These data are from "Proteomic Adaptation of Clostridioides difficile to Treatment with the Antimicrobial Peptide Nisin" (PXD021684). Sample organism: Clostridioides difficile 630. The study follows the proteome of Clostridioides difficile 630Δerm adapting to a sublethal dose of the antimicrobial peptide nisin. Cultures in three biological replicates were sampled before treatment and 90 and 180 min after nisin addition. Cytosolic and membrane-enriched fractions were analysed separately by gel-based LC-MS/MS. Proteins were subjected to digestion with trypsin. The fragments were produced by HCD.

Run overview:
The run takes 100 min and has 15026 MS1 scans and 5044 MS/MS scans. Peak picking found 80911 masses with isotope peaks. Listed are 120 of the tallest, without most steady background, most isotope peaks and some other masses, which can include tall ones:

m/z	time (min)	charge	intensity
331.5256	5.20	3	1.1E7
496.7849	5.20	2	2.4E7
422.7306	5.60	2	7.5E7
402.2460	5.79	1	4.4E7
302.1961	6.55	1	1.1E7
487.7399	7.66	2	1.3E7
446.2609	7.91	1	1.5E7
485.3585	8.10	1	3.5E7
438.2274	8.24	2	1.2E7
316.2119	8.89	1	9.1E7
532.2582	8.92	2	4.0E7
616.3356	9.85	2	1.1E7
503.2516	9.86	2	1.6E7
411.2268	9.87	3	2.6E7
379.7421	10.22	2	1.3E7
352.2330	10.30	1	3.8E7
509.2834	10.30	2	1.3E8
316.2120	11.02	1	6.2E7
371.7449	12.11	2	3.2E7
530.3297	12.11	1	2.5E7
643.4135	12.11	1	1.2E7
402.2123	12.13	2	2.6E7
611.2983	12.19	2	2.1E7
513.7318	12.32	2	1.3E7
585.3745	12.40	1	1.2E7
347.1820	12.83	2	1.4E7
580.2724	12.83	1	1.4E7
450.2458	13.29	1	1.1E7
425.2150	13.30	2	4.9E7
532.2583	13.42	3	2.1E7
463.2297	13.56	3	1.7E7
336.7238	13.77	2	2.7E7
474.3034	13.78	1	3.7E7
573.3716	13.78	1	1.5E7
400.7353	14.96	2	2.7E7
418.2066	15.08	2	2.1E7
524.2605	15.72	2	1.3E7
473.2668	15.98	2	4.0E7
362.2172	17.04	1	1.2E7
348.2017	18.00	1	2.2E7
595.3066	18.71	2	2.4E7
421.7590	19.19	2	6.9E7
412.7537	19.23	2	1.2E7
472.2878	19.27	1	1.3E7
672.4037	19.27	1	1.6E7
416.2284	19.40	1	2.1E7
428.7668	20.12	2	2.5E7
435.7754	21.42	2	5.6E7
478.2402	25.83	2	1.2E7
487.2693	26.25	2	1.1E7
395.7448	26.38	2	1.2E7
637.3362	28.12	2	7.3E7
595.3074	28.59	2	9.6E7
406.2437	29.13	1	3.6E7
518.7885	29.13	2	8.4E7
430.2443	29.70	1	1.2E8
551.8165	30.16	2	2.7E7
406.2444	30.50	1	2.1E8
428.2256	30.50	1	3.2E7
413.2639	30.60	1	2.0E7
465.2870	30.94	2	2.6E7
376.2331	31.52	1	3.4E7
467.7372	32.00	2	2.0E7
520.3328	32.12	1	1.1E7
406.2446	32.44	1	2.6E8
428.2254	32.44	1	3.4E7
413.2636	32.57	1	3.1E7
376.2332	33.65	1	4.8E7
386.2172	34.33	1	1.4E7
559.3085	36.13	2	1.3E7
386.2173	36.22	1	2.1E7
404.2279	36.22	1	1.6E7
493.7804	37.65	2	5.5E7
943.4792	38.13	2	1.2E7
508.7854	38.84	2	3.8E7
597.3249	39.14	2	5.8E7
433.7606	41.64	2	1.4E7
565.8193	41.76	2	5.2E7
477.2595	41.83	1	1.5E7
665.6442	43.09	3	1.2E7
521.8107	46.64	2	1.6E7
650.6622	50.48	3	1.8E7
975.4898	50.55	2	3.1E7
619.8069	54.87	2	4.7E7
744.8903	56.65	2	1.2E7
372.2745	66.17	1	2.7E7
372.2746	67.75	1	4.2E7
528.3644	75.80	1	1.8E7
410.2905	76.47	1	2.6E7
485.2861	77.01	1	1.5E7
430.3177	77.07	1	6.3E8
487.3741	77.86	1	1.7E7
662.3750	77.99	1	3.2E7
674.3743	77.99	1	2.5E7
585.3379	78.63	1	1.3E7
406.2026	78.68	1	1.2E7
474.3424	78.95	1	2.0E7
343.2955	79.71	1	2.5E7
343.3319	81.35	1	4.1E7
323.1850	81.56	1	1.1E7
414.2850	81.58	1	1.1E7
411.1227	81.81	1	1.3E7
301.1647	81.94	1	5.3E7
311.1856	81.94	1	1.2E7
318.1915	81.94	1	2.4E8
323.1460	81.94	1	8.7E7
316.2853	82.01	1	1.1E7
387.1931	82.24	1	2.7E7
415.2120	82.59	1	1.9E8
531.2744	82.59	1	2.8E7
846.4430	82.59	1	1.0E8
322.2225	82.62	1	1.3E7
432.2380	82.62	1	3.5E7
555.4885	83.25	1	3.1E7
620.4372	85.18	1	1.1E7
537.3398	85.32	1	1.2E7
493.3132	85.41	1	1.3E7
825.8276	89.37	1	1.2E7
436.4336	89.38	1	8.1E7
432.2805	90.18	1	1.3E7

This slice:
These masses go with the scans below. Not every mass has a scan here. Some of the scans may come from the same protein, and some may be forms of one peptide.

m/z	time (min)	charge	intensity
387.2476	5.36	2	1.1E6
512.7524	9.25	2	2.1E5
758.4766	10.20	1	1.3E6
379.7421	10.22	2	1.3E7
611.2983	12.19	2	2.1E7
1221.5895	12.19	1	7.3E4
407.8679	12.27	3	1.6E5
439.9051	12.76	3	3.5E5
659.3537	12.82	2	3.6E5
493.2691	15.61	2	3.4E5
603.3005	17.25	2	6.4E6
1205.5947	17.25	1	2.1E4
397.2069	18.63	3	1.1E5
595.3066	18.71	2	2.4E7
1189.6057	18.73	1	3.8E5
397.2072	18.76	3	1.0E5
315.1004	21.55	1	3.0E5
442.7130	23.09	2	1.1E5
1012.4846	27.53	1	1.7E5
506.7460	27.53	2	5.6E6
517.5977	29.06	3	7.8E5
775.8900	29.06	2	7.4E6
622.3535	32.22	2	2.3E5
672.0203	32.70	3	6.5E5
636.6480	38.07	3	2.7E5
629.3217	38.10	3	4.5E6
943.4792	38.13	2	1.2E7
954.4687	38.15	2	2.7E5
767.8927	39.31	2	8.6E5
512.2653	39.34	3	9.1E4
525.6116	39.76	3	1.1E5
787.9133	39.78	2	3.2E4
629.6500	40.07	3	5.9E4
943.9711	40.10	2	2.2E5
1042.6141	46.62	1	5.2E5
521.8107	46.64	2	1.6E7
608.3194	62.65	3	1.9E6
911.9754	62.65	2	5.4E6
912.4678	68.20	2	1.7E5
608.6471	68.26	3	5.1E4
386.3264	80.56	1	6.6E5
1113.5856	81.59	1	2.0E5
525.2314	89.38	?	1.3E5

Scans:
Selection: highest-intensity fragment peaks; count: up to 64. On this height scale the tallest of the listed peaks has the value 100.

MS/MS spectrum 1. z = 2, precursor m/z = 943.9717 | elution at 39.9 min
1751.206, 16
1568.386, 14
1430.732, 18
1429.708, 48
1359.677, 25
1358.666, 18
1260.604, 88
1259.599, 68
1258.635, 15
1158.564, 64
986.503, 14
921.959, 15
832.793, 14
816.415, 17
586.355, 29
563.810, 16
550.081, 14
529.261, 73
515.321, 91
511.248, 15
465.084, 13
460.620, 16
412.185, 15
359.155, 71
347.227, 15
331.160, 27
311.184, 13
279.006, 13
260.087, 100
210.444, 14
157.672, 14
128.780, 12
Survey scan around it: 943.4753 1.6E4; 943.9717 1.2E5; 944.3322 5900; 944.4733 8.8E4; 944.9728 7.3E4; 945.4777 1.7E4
Assignments: y3 = 347.23; y5 = 515.32; y6 = 586.36; y8 = 816.42; y10 = 986.50; y12 = 1158.56; y13 = 1259.60; y14 = 1358.67; y15 = 1429.71; b3 = 260.09; b4 = 359.16; b6 = 529.26; b6-18 = 511.25; a4 = 331.16; y13+i = 1260.60; y14+i = 1359.68
Top candidate: SGDVVAVTGDGIN[+0.9840]DAPALSK, fairly confident, 95%

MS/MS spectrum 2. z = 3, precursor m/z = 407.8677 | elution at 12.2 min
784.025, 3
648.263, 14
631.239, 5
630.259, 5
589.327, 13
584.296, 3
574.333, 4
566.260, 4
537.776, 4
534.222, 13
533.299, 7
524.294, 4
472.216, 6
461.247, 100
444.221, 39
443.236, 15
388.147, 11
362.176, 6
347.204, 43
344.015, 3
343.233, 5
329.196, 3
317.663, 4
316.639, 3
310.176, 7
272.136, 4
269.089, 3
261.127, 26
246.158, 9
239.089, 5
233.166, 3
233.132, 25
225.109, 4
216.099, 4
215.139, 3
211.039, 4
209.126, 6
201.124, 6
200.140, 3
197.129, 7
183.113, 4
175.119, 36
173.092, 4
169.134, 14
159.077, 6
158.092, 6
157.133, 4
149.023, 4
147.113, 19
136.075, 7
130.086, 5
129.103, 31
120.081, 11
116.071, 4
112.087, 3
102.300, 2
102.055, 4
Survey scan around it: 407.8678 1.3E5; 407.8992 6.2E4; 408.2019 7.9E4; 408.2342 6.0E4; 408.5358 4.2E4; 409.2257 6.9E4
Assignments: y1 = 175.12; y2 = 246.16; y3 = 347.20; y4 = 461.25; y5 = 574.33; y10^2 = 537.78; b2 = 261.13; b3 = 362.18; b5 = 534.22; b6 = 648.26; y1-17 = 158.09; y3-18 = 329.20; y4-18 = 443.24; y4-17 = 444.22; b2-64 = 197.13; b6-18 = 630.26; b6-17 = 631.24; a2 = 233.13; int TG = 159.08; int TA = 173.09; int LT = 215.14; int NT = 216.10; int TGDN = 388.15; immonium R-17 = 112.09
Top candidate: M[+15.9949]LTGDNINTAR, confident, 99%

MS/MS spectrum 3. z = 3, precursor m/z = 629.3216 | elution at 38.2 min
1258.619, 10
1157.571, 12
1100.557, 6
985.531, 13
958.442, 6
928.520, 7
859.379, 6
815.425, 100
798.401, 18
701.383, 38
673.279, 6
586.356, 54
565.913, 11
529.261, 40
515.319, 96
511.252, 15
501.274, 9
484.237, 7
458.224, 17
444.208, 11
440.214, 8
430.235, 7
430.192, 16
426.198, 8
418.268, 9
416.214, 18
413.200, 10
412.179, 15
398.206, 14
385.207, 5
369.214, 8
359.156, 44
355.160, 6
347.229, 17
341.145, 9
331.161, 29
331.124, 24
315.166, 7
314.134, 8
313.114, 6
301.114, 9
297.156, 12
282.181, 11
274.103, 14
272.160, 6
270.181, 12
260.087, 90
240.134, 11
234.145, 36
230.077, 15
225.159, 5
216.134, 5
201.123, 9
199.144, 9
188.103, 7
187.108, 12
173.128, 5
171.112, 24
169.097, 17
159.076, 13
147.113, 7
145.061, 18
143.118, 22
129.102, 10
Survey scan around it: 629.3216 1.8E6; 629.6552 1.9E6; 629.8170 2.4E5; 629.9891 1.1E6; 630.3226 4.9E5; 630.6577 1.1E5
Against scan 1, the neutral mass is about 0.99 Da lighter. Shared peaks include scan 1's b3, b4, b6, y3, y5 and y6. Moved by the same mass: that scan's y8 to 815.43, y10 to 985.53, y12 to 1157.57, y13 to 1258.62.
Assignments: y1 = 147.11; y2 = 234.15; y3 = 347.23; y4 = 418.27; y5 = 515.32; y6 = 586.36; y7 = 701.38; y8 = 815.43; y10 = 985.53; y11 = 1100.56; y12 = 1157.57; y13 = 1258.62; b2 = 145.06; b3 = 260.09; b4 = 359.16; b5 = 458.22; b6 = 529.26; b11 = 958.44; y1-18 = 129.10; y2-18 = 216.13; y4-17^2 = 201.12; y8-17 = 798.40; b4-18 = 341.15; b5-18 = 440.21; b6-18 = 511.25; a4 = 331.16; int VA-28 = 143.12; int TG = 159.08; int AP = 169.10; int VA = 171.11; int VV = 199.14; int ND = 230.08; int APA = 240.13; int VVA = 270.18; int AVT = 272.16; int TGD = 274.10; int PAL = 282.18; int NDA = 301.11; int TGDG = 331.12; int DAPA = 355.16; int PALS = 369.21; int DVVA = 385.21
Top candidate: SGDVVAVTGDGINDAPALSK, confident, 99%

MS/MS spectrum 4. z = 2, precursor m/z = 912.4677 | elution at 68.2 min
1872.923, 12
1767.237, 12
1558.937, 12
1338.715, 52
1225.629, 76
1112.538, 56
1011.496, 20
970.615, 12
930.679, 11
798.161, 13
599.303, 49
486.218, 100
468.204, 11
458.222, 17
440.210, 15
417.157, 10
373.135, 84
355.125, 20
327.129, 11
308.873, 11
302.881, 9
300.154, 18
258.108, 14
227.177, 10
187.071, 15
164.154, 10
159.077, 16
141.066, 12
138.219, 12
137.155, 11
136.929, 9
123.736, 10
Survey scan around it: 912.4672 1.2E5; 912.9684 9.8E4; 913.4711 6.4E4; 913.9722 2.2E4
Assignments: y9 = 1011.50; y10 = 1112.54; y11 = 1225.63; y12 = 1338.72; b2 = 187.07; b3 = 258.11; b4 = 373.14; b5 = 486.22; b6 = 599.30; b4-18 = 355.13; b5-18 = 468.20; a2 = 159.08; a5 = 458.22; int ADI = 300.15
Top candidate: N[+0.9840]AADIILTDDSFSTIVK, fairly confident, 90%

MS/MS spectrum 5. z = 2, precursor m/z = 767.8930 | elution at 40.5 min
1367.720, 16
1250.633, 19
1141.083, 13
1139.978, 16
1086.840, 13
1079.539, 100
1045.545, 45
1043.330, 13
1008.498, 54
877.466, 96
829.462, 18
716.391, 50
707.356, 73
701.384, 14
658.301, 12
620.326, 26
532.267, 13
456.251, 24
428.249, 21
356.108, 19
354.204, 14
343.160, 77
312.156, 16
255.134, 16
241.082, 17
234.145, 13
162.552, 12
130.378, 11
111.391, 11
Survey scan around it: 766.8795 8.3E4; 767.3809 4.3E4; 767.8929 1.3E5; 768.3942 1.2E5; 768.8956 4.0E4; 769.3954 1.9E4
Assignments: y2 = 234.15; y6 = 620.33; y7 = 707.36; y9 = 877.47; y10 = 1008.50; y11 = 1079.54; b4 = 343.16; b5 = 456.25; a5 = 428.25
Top candidate: ADVGIAMGISGTEVSK, fairly confident, 90%

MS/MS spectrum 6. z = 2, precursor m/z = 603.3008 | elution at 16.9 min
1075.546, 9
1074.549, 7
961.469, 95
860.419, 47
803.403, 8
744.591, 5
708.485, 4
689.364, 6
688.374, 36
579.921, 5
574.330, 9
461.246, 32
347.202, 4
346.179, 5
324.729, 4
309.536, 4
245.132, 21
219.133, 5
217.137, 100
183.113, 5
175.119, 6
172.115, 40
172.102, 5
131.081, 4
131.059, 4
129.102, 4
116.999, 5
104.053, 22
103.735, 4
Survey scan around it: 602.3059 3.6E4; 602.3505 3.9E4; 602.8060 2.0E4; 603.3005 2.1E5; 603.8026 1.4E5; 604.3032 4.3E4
Relative to scan 2, the neutral mass is about 15.99 Da lighter. Recurring here: that scan's y1, y3, y4 and y5. Shifted by that mass: that scan's b2 to 245.13, b3 to 346.18.
Assignments: y1 = 175.12; y3 = 347.20; y4 = 461.25; y5 = 574.33; y6 = 688.37; y7 = 803.40; y8 = 860.42; y9 = 961.47; y10 = 1074.55; b2 = 245.13; b3 = 346.18; a2 = 217.14; immonium M = 104.05; y10+i = 1075.55
Top candidate: MLTGDNINTAR, confident, 99%

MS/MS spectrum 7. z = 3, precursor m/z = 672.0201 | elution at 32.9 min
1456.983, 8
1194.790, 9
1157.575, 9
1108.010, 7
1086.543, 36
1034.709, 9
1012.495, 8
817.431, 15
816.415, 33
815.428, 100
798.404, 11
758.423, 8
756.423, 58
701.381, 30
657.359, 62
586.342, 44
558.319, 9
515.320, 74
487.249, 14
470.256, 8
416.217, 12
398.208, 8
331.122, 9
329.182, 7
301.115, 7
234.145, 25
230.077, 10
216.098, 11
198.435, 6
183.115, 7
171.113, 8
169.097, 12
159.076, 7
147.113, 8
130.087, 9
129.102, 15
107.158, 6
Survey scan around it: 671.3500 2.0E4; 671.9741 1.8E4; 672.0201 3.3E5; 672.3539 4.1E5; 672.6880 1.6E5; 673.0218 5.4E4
Relative to scan 3, the neutral mass is about 128.10 Da heavier. Recurring here: scan 3's y1, y2, y5, y7, y8 and y12. Shifted by that mass: that scan's b4 to 487.25 (b5 here), b6 to 657.36 (b7 here), b11 to 1086.54 (b12 here).
Assignments: y1 = 147.11; y2 = 234.15; y5 = 515.32; y7 = 701.38; y8 = 815.43; y12 = 1157.58; b5 = 487.25; b7 = 657.36; b7^2 = 329.18; b8 = 756.42; b12 = 1086.54; y1-18 = 129.10; y1-17 = 130.09; y8-17 = 798.40; b11-17 = 1012.50; int TG = 159.08; int AP = 169.10; int VA = 171.11; int ND = 230.08; int NDA = 301.12; int TGDG = 331.12
Top candidate: KSGDVVAVTGDGINDAPALSK, confident, 99%

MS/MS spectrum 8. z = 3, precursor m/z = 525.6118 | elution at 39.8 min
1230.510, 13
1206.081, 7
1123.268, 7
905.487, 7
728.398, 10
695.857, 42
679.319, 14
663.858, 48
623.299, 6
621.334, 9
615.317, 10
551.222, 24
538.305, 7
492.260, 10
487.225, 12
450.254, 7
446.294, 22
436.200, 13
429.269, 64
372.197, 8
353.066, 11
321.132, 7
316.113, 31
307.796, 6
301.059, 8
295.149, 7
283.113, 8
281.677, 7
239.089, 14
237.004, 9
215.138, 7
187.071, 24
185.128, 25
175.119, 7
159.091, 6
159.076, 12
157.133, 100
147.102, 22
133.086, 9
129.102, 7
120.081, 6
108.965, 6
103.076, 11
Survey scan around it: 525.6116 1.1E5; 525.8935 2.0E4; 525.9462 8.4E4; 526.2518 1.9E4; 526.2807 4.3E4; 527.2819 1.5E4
Assignments: y1 = 175.12; y3 = 436.20; y4 = 551.22; y5 = 679.32; y7 = 905.49; y9^2 = 538.31; y12^2 = 695.86; b2 = 185.13; y3-64 = 372.20; y4-64 = 487.23; y5-64 = 615.32; y12-64^2 = 663.86; a2 = 157.13; int GEE = 316.11
Top candidate: AIGEELGLLKN[+0.9840]NM[+15.9949]R, fairly confident, 95%

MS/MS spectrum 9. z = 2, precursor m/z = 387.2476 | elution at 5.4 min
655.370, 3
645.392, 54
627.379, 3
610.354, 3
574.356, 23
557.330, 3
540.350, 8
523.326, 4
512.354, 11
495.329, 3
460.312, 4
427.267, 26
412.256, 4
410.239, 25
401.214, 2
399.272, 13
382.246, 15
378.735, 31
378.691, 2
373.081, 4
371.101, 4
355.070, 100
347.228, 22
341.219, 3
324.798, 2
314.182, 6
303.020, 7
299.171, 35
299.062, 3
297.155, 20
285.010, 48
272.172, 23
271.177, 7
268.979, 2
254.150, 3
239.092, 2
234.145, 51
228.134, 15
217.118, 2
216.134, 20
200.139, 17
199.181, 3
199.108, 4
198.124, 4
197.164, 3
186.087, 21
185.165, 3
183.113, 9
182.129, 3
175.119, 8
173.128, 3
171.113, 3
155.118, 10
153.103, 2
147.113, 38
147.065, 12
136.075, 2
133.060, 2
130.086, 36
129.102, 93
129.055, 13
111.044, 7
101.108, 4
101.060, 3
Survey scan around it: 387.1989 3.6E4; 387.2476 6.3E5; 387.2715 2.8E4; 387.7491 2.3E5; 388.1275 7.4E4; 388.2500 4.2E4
Assignments: y1 = 147.11; y2 = 234.15; y3 = 347.23; y4 = 460.31; y5 = 574.36; y6 = 645.39; b2 = 200.14; b3 = 314.18; b4 = 427.27; b5 = 540.35; b6 = 627.38; y1-18 = 129.10; y1-17 = 130.09; y2-18 = 216.13; y2-17 = 217.12; y5-17 = 557.33; b2-18 = 182.13; b2-17 = 183.11; b3-17 = 297.16; b4-17 = 410.24; b5-17 = 523.33; b6-17 = 610.35; a1 = 101.11; a4 = 399.27; a5 = 512.35; parent-17^2 = 378.74; int AN = 186.09; int NI = 228.13; int ANI = 299.17; int NII = 341.22; int ANII = 412.26
Top candidate: KANIISK, confident, 99%

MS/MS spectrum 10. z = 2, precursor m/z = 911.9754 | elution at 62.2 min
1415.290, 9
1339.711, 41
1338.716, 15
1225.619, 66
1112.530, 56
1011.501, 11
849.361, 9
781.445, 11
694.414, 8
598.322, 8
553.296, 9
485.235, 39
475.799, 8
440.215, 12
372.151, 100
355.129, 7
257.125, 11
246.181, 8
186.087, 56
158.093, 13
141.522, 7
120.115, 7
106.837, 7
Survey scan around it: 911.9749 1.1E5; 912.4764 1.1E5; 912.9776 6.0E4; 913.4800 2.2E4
Against scan 4, this peptide measures about 0.98 Da lighter. The peaks in common include scan 4's y9, y11 and y12. Moved by the same mass: scan 4's b2 to 186.09, b3 to 257.13, b4 to 372.15, b5 to 485.24, b6 to 598.32.
Assignments: y2 = 246.18; y6 = 694.41; y7 = 781.45; y9 = 1011.50; y11 = 1225.62; y12 = 1338.72; b2 = 186.09; b3 = 257.13; b4 = 372.15; b5 = 485.24; b6 = 598.32; b4-17 = 355.13; a2 = 158.09
Top candidate: NAADIILTDDSFSTIVK, confident, 99%

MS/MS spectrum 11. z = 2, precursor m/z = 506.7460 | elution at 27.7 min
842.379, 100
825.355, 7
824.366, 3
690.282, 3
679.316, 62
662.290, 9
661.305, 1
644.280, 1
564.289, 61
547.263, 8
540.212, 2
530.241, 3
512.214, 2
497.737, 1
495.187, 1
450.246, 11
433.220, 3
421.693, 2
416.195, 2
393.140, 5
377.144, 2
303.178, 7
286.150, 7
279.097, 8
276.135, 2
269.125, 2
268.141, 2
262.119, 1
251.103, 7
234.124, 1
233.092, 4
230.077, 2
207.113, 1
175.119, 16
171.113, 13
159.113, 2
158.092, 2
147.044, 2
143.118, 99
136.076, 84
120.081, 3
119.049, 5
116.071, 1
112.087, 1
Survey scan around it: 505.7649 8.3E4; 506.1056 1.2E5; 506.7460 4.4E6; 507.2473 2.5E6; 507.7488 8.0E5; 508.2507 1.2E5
Assignments: y1 = 175.12; y2 = 303.18; y3 = 450.25; y4 = 564.29; y5 = 679.32; y6 = 842.38; y6^2 = 421.69; b2 = 171.11; y1-17 = 158.09; y2-17 = 286.15; y3-17 = 433.22; y4-17 = 547.26; y5-18 = 661.31; y5-17 = 662.29; y6-18 = 824.37; y6-17 = 825.36; a2 = 143.12; parent-18^2 = 497.74; int DN = 230.08; int NF-28 = 234.12; int YD-28 = 251.10; int NF = 262.12; int FQ = 276.14; int YD = 279.10; int DNF = 377.14; int YDN = 393.14; int YDNF = 540.21; immonium R-17 = 112.09; immonium F = 120.08; immonium Y = 136.08
Top candidate: GIYDNFQR, confident, 99%

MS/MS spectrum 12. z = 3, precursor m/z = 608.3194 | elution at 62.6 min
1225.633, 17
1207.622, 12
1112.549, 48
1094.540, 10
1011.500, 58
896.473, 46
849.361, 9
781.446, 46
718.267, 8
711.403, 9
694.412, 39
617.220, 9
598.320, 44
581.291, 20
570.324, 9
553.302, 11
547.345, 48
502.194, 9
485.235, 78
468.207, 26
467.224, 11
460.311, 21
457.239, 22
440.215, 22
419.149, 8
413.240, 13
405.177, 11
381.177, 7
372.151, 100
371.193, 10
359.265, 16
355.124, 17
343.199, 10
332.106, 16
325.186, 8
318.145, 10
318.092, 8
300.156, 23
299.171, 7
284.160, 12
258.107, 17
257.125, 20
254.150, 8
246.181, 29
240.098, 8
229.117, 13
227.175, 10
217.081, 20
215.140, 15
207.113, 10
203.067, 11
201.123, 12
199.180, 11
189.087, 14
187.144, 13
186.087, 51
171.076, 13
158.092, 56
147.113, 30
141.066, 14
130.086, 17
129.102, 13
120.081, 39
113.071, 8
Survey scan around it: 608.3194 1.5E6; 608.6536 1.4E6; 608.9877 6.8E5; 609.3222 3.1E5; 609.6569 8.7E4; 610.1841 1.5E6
The same neutral mass as scan 10, in a different charge state and at about the same time. Shared peaks include scan 10's b4, b5, b6, y2, y6, y7, y9 and y11.
Assignments: y1 = 147.11; y2 = 246.18; y3 = 359.27; y4 = 460.31; y5 = 547.35; y6 = 694.41; y7 = 781.45; y8 = 896.47; y9 = 1011.50; y10 = 1112.55; y11 = 1225.63; b2 = 186.09; b3 = 257.13; b4 = 372.15; b5 = 485.24; b6 = 598.32; b7 = 711.40; y1-18 = 129.10; y1-17 = 130.09; y10-18 = 1094.54; y11-18 = 1207.62; b3-17 = 240.10; b4-17 = 355.12; b5-18 = 467.22; b5-17 = 468.21; b6-17 = 581.29; a2 = 158.09; a5 = 457.24; a6 = 570.32; int ST-18 = 171.08; int LT-28 = 187.14; int ST = 189.09; int II-28 = 199.18; int DI-28 = 201.12; int DS = 203.07; int LT = 215.14; int TD = 217.08; int II = 227.18; int DI = 229.12; int AAD = 258.11; int ADI = 300.16; int DDS = 318.09; int TDD = 332.11; int AADI = 371.19; int ADII = 413.24; immonium F = 120.08
Top candidate: NAADIILTDDSFSTIVK, confident, 99%

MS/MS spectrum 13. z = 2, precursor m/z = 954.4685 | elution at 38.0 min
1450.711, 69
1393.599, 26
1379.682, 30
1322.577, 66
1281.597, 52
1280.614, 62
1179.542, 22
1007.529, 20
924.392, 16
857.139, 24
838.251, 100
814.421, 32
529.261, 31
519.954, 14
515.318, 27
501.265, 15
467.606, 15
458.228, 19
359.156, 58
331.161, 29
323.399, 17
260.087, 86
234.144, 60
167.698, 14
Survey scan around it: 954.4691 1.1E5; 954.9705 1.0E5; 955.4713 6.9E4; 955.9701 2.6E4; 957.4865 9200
Compared with scan 3, the neutral mass is about 21.98 Da heavier. Shared peaks include that scan's b3, b4, b5, b6, y2 and y5. Moved by the same mass: that scan's y10 to 1007.53, y12 to 1179.54, y13 to 1280.61.
Assignments: y2 = 234.14; y5 = 515.32; y10 = 1007.53; y12 = 1179.54; y13 = 1280.61; y14 = 1379.68; y15 = 1450.71; b3 = 260.09; b4 = 359.16; b5 = 458.23; b6 = 529.26; b14 = 1322.58; b15 = 1393.60; a4 = 331.16; a6 = 501.27
Top candidate: SGDVVAVTGDGINDAPALSK with a sodium ion in place of a proton (+21.982 Da) (unlocalised), fairly confident, 90%

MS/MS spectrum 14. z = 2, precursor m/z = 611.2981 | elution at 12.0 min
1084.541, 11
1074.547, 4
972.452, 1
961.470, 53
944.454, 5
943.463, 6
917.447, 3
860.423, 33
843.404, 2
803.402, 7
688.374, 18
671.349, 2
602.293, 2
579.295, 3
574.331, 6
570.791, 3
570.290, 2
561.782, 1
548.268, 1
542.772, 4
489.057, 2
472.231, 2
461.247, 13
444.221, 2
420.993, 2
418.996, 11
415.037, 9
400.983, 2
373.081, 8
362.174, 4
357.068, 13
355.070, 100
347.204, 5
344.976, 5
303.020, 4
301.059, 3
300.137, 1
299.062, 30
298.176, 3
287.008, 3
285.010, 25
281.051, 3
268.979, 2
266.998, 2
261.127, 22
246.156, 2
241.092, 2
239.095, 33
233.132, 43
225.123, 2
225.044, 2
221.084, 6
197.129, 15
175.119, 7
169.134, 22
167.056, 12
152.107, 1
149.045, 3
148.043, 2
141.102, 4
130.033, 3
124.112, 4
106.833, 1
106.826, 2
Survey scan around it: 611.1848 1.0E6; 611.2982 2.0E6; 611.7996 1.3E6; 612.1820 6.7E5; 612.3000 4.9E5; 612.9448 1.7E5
Same neutral mass as scan 2, at another charge and at about the same time. Shared peaks include that scan's b2, b3, y1, y2, y3, y4 and y5.
Assignments: y1 = 175.12; y2 = 246.16; y3 = 347.20; y4 = 461.25; y5 = 574.33; y6 = 688.37; y7 = 803.40; y8 = 860.42; y9 = 961.47; y10 = 1074.55; b2 = 261.13; b3 = 362.17; y4-17 = 444.22; y6-17 = 671.35; y9-18 = 943.46; y9-18^2 = 472.23; b2-64 = 197.13; b3-64 = 298.18; a2 = 233.13; parent-18^2 = 602.29
Top candidate: M[+15.9949]LTGDNINTAR, confident, 99%

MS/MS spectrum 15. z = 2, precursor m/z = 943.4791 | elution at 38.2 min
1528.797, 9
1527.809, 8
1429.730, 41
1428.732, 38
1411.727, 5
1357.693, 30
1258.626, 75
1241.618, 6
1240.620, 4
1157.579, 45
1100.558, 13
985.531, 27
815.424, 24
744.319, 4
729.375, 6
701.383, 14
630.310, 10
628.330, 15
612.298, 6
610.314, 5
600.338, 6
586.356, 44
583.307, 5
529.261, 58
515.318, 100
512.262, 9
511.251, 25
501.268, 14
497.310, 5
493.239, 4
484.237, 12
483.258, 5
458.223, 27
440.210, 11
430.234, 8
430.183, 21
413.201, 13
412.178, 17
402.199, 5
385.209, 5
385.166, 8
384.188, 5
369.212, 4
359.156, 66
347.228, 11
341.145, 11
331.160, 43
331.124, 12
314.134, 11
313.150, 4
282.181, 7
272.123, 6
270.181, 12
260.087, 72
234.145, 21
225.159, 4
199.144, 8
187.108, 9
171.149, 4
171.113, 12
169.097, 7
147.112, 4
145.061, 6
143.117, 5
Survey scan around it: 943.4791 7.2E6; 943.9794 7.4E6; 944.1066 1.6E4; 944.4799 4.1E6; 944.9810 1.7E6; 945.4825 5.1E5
The same neutral mass as scan 3, in a different charge state and at about the same time. The peaks in common include that scan's y5, y6, y7, y8, y10, y11, y12 and y13.
Assignments: y1 = 147.11; y2 = 234.15; y3 = 347.23; y5 = 515.32; y6 = 586.36; y7 = 701.38; y8 = 815.42; y10 = 985.53; y11 = 1100.56; y12 = 1157.58; y13 = 1258.63; y14 = 1357.69; y15 = 1428.73; y16 = 1527.81; b2 = 145.06; b3 = 260.09; b4 = 359.16; b5 = 458.22; b6 = 529.26; b7 = 628.33; b8 = 729.38; y5-18 = 497.31; y13-18 = 1240.62; b4-18 = 341.15; b5-18 = 440.21; b6-18 = 511.25; b7-18 = 610.31; a4 = 331.16; a6 = 501.27; a7 = 600.34; int VA-28 = 143.12; int AP = 169.10; int VA = 171.11; int VV-28 = 171.15; int VV = 199.14; int VVA = 270.18; int GDV = 272.12; int PAL = 282.18; int TGDG = 331.12; int PALS = 369.21; int DVVA = 385.21; y13-18+i = 1241.62; y15+i = 1429.73
Top candidate: SGDVVAVTGDGINDAPALSK, confident, 99%

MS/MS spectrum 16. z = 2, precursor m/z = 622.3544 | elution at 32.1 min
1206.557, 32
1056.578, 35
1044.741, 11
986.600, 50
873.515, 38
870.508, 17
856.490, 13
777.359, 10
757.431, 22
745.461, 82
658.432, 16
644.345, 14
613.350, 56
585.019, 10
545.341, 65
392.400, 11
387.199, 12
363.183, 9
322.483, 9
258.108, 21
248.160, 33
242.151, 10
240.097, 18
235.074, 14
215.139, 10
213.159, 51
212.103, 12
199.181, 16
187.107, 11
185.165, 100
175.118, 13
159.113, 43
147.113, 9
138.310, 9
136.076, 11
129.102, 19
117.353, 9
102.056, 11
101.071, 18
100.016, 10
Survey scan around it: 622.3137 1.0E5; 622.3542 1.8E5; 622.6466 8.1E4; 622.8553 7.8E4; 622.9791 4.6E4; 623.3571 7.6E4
Assignments: y1 = 175.12; y5 = 545.34; y6 = 658.43; y7 = 745.46; y8 = 873.52; y9 = 986.60; b2 = 258.11; y8-17 = 856.49; b2-18 = 240.10; a1 = 101.07; parent-18^2 = 613.35; int IV-28 = 185.17; int IV = 213.16; int IQ = 242.15; immonium E = 102.06
Top candidate: QEIQSISIVAR, confident, 98%

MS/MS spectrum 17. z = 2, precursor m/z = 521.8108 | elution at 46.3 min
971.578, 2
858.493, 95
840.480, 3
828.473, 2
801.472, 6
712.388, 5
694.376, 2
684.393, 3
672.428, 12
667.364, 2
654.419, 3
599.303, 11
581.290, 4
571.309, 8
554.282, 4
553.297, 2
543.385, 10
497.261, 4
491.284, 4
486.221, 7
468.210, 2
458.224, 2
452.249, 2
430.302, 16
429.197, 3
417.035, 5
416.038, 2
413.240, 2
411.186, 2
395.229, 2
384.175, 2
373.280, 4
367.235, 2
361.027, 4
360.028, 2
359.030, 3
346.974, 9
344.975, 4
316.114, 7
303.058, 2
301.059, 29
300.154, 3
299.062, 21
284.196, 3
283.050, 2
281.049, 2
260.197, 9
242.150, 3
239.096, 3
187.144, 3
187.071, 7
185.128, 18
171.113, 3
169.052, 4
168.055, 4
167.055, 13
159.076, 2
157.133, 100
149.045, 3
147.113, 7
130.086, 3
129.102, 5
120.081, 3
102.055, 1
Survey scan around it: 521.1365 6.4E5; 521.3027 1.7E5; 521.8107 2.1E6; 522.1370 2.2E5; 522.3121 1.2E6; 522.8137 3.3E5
Compared with scan 8, the neutral mass is about 532.21 Da lighter. The peaks in common include scan 8's b2. Shifted by that mass: that scan's y5 to 147.11 (y1 here), y7 to 373.28 (y3 here).
Assignments: y1 = 147.11; y2 = 260.20; y3 = 373.28; y4 = 430.30; y5 = 543.39; y6 = 672.43; y7 = 801.47; y8 = 858.49; y9 = 971.58; b2 = 185.13; b3 = 242.15; y1-18 = 129.10; y1-17 = 130.09; y6-18 = 654.42; y8-18 = 840.48; a2 = 157.13; int GE-28 = 159.08; int IG = 171.11; int GE = 187.07; int LGL = 284.20; int IGE = 300.15; int GEE = 316.11; int ELGL = 413.24; int IGEE = 429.20; immonium E = 102.06
Top candidate: AIGEELGLLK, confident, 99%

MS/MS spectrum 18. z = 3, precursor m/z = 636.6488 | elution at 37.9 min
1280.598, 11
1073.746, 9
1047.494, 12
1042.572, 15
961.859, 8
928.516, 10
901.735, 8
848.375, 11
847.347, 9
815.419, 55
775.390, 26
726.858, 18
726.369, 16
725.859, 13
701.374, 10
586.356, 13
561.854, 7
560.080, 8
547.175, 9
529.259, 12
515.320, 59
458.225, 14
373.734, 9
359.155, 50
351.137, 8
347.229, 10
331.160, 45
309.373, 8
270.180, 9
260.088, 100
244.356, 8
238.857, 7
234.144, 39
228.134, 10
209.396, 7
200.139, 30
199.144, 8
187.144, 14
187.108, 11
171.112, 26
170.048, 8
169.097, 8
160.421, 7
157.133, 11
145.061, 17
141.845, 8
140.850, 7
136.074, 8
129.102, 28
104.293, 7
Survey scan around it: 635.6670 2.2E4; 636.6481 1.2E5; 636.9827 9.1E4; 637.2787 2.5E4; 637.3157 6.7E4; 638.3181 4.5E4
The same neutral mass as scan 13, at another charge and at about the same time. A modification may sit on another residue here, which would move the fragments between the two sites. Recurring here: scan 13's b3, b4, b5, b6, y2, y5 and y13.
Assignments: y2 = 234.14; y3 = 347.23; y5 = 515.32; y6 = 586.36; y7 = 701.37; y8 = 815.42; y9 = 928.52; y13 = 1280.60; y15^2 = 725.86; y16^2 = 775.39; b2 = 145.06; b3 = 260.09; b4 = 359.16; b5 = 458.23; b6 = 529.26; y1-18 = 129.10; a4 = 331.16; int AP = 169.10; int VA = 171.11; int VV = 199.14; int IN-28 = 200.14; int IN = 228.13; int VVA = 270.18
Top candidate: SGDVVAVTGDGINDAPALSK and a sodium ion in place of a proton (+21.982 Da), position not fixed by the fragments, fairly confident, 90%

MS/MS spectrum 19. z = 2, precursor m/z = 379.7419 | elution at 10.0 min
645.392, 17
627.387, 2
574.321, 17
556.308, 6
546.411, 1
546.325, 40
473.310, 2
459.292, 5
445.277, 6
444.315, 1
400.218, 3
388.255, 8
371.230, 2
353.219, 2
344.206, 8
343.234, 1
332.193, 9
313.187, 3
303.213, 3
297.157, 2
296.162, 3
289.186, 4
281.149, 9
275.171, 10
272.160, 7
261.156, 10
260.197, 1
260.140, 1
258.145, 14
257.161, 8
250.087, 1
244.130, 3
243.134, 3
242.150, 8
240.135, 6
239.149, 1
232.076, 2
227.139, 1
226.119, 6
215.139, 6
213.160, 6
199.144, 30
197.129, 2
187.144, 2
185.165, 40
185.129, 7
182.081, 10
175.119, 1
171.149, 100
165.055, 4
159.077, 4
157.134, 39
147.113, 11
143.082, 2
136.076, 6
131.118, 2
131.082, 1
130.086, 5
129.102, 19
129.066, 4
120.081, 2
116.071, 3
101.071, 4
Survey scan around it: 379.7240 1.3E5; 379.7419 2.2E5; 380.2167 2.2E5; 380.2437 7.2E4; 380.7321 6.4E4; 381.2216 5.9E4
Assignments: y1 = 147.11; y2 = 275.17; y3 = 388.26; y4 = 459.29; y5 = 546.33; y6 = 645.39; b2 = 213.16; b4 = 371.23; y1-18 = 129.10; y1-17 = 130.09; y2-18 = 257.16; y2-17 = 258.15; y6-18 = 627.39; b4-18 = 353.22; a2 = 185.17; a4 = 343.23; int SAL = 272.16; int ALQ = 313.19; int SALQ = 400.22; immonium Q = 101.07
Top candidate: IVSALQK, confident, 99%

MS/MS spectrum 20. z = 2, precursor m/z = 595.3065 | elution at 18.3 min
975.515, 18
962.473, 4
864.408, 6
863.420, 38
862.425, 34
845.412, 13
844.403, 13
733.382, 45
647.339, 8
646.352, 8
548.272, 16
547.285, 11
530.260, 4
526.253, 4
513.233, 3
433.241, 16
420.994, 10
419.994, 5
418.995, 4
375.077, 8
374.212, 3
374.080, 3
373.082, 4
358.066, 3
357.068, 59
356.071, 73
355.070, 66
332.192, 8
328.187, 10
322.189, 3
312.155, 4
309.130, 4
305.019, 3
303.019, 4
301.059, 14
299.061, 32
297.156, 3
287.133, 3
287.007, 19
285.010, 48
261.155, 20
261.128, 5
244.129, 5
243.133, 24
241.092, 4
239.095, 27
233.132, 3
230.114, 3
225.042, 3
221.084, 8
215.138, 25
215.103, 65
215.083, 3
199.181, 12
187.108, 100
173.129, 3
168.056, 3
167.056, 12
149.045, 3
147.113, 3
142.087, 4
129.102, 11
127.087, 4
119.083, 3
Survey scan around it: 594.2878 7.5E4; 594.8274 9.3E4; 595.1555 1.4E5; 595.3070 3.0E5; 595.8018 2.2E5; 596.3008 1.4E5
Assignments: y1 = 147.11; y2 = 261.16; y3 = 332.19; y4 = 433.24; y5 = 547.29; y6 = 646.35; y7 = 733.38; y8 = 862.43; y9 = 975.52; b2 = 215.10; b3 = 328.19; y1-18 = 129.10; y2-17 = 244.13; y5-17 = 530.26; b5-18 = 526.25; a2 = 187.11; int NTA = 287.13
Top candidate: DVIESVNTANK, confident, 99%

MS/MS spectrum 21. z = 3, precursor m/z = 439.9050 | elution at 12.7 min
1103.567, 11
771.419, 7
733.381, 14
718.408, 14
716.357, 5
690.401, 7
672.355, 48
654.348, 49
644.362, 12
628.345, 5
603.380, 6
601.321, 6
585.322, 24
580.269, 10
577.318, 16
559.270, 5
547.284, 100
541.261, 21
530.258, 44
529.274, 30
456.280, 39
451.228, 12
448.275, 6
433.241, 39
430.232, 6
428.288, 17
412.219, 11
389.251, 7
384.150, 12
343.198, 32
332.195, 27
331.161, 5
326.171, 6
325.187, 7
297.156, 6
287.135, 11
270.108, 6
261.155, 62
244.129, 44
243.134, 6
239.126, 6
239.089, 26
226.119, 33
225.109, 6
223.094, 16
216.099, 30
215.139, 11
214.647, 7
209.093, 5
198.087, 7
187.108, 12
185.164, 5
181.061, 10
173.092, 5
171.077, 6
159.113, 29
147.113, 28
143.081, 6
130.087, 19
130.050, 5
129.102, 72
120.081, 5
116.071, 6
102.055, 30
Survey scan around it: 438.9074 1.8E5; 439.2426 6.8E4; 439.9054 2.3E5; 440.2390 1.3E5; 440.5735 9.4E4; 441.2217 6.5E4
Against scan 20, this peptide measures about 128.09 Da heavier. Recurring here: scan 20's y1, y2, y3, y4, y5 and y7. Shifted by that mass: that scan's b2 to 343.20 (b3 here), b3 to 456.28 (b4 here).
Assignments: y1 = 147.11; y2 = 261.16; y3 = 332.20; y4 = 433.24; y5 = 547.28; y7 = 733.38; b2 = 244.13; b3 = 343.20; b4 = 456.28; b5 = 585.32; b6 = 672.36; b7 = 771.42; b10^2 = 529.27; y1-18 = 129.10; y1-17 = 130.09; y5-17 = 530.26; y6-18 = 628.35; y7-17 = 716.36; b2-18 = 226.12; b3-18 = 325.19; b3-17 = 326.17; b6-18 = 654.35; a4 = 428.29; a6 = 644.36; int SV-28 = 159.11; int TA = 173.09; int SV = 187.11; int NT-18 = 198.09; int IE-28 = 215.14; int NT = 216.10; int IE = 243.13; int NTA = 287.14; immonium E = 102.06
Top candidate: KDVIESVNTANK, confident, 99%

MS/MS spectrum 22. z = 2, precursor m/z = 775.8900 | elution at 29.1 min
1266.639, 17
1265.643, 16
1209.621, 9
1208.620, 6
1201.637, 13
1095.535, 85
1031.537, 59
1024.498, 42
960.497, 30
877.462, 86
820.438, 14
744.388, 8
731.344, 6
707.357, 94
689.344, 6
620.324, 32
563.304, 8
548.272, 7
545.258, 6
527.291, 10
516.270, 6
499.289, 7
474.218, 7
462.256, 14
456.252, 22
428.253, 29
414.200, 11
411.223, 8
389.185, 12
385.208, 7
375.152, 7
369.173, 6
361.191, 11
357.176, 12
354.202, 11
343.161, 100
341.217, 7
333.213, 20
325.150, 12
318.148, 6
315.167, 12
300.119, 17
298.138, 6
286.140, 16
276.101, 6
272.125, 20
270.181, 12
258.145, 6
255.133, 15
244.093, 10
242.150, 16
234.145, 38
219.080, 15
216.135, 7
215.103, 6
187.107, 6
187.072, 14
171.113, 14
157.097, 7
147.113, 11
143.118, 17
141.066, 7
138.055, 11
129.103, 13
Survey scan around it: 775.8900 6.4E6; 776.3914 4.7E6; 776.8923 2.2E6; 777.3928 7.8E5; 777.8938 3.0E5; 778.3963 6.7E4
Compared with scan 5, this peptide measures about 15.99 Da heavier. The peaks in common include that scan's b4, y2, y6, y7 and y9. Moved by the same mass: that scan's y10 to 1024.50, y11 to 1095.54.
Assignments: y1 = 147.11; y2 = 234.15; y3 = 333.21; y4 = 462.26; y5 = 563.30; y6 = 620.32; y7 = 707.36; y8 = 820.44; y9 = 877.46; y10 = 1024.50; y11 = 1095.54; y11^2 = 548.27; y12 = 1208.62; y13 = 1265.64; b2 = 187.07; b3 = 286.14; b4 = 343.16; b8 = 731.34; y1-18 = 129.10; y2-18 = 216.14; y7-18 = 689.34; y10-64 = 960.50; y11-64 = 1031.54; y11-64^2 = 516.27; y13-64 = 1201.64; b4-18 = 325.15; a3 = 258.15; a4 = 315.17; int GI-28 = 143.12; int VG = 157.10; int GI = 171.11; int VS = 187.11; int DV = 215.10; int AM[+15.9949] = 219.08; int GIA = 242.15; int VGI = 270.18; int DVG = 272.13; int AM[+15.9949]G = 276.10; int M[+15.9949]GI = 318.15; int VGIA = 341.22; int SGTE = 375.15; int DVGI = 385.21; int GIAM[+15.9949] = 389.19; y13+i = 1266.64
Top candidate: ADVGIAM[+15.9949]GISGTEVSK, confident, 99%

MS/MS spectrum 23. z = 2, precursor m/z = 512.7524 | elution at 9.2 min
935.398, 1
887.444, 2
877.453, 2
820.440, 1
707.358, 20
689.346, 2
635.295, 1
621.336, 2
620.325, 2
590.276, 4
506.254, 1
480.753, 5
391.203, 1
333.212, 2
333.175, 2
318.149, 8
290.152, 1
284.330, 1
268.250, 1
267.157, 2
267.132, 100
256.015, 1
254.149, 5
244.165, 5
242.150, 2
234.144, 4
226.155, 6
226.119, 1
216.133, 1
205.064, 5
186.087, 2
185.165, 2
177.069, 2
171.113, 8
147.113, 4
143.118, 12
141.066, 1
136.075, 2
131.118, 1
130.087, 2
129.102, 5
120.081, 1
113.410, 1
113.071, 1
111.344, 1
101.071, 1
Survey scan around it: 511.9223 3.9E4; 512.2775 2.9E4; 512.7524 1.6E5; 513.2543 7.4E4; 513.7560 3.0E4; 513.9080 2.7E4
Against scan 22, the neutral mass is about 526.28 Da lighter. Recurring here: that scan's y1, y2, y3, y6, y7, y8 and y9. Moved by the same mass: scan 22's b8 to 205.06 (b2 here).
Assignments: y1 = 147.11; y2 = 234.14; y3 = 333.21; y6 = 620.33; y7 = 707.36; y8 = 820.44; y9 = 877.45; b2 = 205.06; b3 = 318.15; y1-18 = 129.10; y1-17 = 130.09; y2-18 = 216.13; y7-18 = 689.35; b2-64 = 141.07; b3-64 = 254.15; a2 = 177.07; a3 = 290.15; parent-64^2 = 480.75
Top candidate: M[+15.9949]GISGTEVSK, confident, 99%

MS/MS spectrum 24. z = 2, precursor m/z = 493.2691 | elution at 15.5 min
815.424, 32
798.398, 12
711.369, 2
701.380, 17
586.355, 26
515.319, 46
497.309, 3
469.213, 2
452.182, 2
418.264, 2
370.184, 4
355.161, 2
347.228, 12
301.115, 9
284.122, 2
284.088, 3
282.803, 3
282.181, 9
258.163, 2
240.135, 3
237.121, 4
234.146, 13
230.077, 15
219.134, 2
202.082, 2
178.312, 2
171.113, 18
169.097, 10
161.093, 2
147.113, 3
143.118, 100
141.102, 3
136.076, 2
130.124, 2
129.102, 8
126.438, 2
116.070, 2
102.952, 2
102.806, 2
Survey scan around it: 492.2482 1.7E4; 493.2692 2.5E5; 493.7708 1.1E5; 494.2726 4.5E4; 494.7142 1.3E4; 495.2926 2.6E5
Compared with scan 3, the neutral mass is about 900.42 Da lighter. The peaks in common include that scan's y1, y2, y3, y4, y5, y6, y7 and y8.
Assignments: y1 = 147.11; y2 = 234.15; y3 = 347.23; y4 = 418.26; y5 = 515.32; y5^2 = 258.16; y6 = 586.36; y7 = 701.38; y8 = 815.42; b2 = 171.11; y1-18 = 129.10; y5-18 = 497.31; y8-17 = 798.40; a2 = 143.12; int AP-28 = 141.10; int AP = 169.10; int ND-28 = 202.08; int ND = 230.08; int APA = 240.14; int PAL = 282.18; int DAP = 284.12; int NDA = 301.12; int DAPA = 355.16
Top candidate: GINDAPALSK, confident, 99%

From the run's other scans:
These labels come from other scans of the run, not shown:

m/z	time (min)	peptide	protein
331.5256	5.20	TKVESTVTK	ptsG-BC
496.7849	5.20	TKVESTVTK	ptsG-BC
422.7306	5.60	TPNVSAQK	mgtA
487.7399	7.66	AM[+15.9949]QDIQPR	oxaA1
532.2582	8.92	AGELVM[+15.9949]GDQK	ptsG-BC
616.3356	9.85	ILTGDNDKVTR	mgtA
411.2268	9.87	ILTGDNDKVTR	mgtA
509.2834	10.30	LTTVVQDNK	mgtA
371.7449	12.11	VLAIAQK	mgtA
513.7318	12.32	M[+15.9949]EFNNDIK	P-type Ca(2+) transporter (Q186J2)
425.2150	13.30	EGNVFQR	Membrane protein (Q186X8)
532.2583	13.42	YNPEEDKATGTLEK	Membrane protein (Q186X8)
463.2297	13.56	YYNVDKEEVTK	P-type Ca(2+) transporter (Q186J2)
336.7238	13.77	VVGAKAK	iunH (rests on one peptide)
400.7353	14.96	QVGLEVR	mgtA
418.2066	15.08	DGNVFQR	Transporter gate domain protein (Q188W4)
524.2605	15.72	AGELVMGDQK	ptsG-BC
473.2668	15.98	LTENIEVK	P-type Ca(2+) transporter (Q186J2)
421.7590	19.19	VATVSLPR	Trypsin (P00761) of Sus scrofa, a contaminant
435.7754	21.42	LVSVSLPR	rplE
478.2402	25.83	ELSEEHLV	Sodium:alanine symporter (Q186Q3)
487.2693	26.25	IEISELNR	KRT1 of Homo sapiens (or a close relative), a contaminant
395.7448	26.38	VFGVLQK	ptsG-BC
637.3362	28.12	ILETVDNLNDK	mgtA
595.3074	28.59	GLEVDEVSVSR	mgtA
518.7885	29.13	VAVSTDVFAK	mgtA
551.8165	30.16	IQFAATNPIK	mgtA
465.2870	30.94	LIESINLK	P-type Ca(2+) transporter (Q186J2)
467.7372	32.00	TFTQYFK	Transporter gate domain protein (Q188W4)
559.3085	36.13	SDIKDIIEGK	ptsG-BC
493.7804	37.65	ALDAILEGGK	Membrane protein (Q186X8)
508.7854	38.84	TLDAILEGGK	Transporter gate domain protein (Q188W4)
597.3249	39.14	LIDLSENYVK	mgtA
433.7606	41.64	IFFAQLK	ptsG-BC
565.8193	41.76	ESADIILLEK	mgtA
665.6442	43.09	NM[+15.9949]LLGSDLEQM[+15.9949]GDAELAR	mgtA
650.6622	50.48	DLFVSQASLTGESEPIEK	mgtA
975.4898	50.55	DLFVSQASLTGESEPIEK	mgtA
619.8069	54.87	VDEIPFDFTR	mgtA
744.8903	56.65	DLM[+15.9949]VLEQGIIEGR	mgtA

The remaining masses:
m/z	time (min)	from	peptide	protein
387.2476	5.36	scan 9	KANIISK	P-type Ca(2+) transporter (Q186J2)
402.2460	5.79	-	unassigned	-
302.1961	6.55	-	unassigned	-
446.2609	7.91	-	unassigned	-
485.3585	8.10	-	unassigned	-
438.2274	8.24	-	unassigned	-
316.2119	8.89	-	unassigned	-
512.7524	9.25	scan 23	M[+15.9949]GISGTEVSK	P-type Ca(2+) transporter (Q186J2)
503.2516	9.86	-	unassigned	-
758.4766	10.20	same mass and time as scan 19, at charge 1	IVSALQK	P-type Ca(2+) transporter (Q186J2)
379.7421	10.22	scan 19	IVSALQK	P-type Ca(2+) transporter (Q186J2)
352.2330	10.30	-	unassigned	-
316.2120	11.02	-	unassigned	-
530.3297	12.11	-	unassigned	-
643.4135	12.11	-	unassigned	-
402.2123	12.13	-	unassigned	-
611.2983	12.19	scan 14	M[+15.9949]LTGDNINTAR	P-type Ca(2+) transporter (Q186J2)
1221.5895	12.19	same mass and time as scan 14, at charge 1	M[+15.9949]LTGDNINTAR	P-type Ca(2+) transporter (Q186J2)
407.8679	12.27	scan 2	M[+15.9949]LTGDNINTAR	P-type Ca(2+) transporter (Q186J2)
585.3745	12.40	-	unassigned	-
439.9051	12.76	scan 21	KDVIESVNTANK	P-type Ca(2+) transporter (Q186J2)
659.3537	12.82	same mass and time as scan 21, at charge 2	KDVIESVNTANK	P-type Ca(2+) transporter (Q186J2)
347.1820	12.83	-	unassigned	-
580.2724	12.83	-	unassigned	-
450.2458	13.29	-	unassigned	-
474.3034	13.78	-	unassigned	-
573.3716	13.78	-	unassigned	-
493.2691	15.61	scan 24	GINDAPALSK	P-type Ca(2+) transporter (Q186J2)
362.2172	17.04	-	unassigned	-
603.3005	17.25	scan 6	MLTGDNINTAR	P-type Ca(2+) transporter (Q186J2)
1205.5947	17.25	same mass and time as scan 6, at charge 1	MLTGDNINTAR	P-type Ca(2+) transporter (Q186J2)
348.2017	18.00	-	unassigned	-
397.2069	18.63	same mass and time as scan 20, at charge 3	DVIESVNTANK	P-type Ca(2+) transporter (Q186J2)
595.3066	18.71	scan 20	DVIESVNTANK	P-type Ca(2+) transporter (Q186J2)
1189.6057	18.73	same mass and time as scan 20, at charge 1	DVIESVNTANK	P-type Ca(2+) transporter (Q186J2)
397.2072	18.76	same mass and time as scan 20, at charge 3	DVIESVNTANK	P-type Ca(2+) transporter (Q186J2)
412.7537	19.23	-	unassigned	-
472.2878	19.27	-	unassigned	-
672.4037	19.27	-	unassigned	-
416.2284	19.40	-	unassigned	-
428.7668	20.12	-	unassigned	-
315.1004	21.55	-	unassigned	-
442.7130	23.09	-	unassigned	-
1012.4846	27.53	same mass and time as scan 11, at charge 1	GIYDNFQR	P-type Ca(2+) transporter (Q186J2)
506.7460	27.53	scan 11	GIYDNFQR	P-type Ca(2+) transporter (Q186J2)
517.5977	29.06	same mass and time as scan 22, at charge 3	ADVGIAM[+15.9949]GISGTEVSK	P-type Ca(2+) transporter (Q186J2)
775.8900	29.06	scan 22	ADVGIAM[+15.9949]GISGTEVSK	P-type Ca(2+) transporter (Q186J2)
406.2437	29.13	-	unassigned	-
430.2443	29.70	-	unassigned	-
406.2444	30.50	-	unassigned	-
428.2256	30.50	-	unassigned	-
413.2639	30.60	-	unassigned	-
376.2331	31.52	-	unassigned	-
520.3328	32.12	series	probably a PEG-type polymer or detergent, in a series 44.026 Da apart in neutral mass	-
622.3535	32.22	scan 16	QEIQSISIVAR	P-type Ca(2+) transporter (Q186J2)
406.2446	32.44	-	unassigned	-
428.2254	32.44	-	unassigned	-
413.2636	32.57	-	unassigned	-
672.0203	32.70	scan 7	KSGDVVAVTGDGINDAPALSK	P-type Ca(2+) transporter (Q186J2)
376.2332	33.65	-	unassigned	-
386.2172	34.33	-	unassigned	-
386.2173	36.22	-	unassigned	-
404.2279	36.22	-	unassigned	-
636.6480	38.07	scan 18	SGDVVAVTGDGINDAPALSK plus a sodium ion in place of a proton (+21.982 Da), site not determined	P-type Ca(2+) transporter (Q186J2)
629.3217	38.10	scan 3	SGDVVAVTGDGINDAPALSK	P-type Ca(2+) transporter (Q186J2)
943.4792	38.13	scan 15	SGDVVAVTGDGINDAPALSK	P-type Ca(2+) transporter (Q186J2)
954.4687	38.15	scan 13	SGDVVAVTGDGINDAPALSK with a sodium ion in place of a proton (+21.982 Da); the site is not settled	P-type Ca(2+) transporter (Q186J2)
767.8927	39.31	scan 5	ADVGIAMGISGTEVSK	P-type Ca(2+) transporter (Q186J2)
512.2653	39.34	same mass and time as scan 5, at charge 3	ADVGIAMGISGTEVSK	P-type Ca(2+) transporter (Q186J2)
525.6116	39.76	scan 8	AIGEELGLLKN[+0.9840]NM[+15.9949]R	P-type Ca(2+) transporter (Q186J2)
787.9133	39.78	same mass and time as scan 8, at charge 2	AIGEELGLLKN[+0.9840]NM[+15.9949]R	P-type Ca(2+) transporter (Q186J2)
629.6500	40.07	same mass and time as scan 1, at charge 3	SGDVVAVTGDGIN[+0.9840]DAPALSK	P-type Ca(2+) transporter (Q186J2)
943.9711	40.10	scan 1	SGDVVAVTGDGIN[+0.9840]DAPALSK	P-type Ca(2+) transporter (Q186J2)
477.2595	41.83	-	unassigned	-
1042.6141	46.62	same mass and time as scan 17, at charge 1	AIGEELGLLK	P-type Ca(2+) transporter (Q186J2)
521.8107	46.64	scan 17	AIGEELGLLK	P-type Ca(2+) transporter (Q186J2)
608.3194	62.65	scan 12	NAADIILTDDSFSTIVK	P-type Ca(2+) transporter (Q186J2)
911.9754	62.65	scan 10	NAADIILTDDSFSTIVK	P-type Ca(2+) transporter (Q186J2)
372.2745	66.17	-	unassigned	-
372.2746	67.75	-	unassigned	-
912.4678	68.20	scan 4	N[+0.9840]AADIILTDDSFSTIVK	P-type Ca(2+) transporter (Q186J2)
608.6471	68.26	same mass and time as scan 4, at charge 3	N[+0.9840]AADIILTDDSFSTIVK	P-type Ca(2+) transporter (Q186J2)
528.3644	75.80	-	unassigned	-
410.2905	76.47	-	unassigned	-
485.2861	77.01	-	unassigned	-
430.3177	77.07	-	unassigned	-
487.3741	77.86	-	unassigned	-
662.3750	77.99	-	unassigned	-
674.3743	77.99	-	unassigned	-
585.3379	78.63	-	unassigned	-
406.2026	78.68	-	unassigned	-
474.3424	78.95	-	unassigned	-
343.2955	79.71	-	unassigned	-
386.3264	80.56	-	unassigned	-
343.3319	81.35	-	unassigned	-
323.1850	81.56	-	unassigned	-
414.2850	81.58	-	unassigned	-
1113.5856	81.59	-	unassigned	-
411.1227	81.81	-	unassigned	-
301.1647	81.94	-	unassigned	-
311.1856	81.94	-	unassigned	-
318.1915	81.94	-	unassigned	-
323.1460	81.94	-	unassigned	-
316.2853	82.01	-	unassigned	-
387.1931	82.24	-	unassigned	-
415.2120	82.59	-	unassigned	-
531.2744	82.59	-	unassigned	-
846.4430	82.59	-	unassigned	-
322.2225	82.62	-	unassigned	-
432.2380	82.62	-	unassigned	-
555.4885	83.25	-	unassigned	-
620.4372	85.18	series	probably a PEG-type polymer or detergent, in a series 44.026 Da apart in neutral mass	-
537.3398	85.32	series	probably a PEG-type polymer or detergent, in a series 44.026 Da apart in neutral mass	-
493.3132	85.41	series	probably a PEG-type polymer or detergent, in a series 44.026 Da apart in neutral mass	-
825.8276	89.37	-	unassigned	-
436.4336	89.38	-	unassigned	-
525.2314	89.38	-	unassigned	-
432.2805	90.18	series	probably a PEG-type polymer or detergent, in a series 44.026 Da apart in neutral mass	-

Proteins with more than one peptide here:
- Scans 1, 2, 3, 4, 5, 6, 7, 8, 9, 10, 11, 12, 13, 14, 15, 16, 17, 18, 19, 20, 21, 22, 23 and 24: 15 peptides of P-type Ca(2+) transporter (CD630_16370, Q186J2). These scans cover residues 564-575, 582-606, 623-633, 642-701, 708-715 and 781-787 of its 919 residues.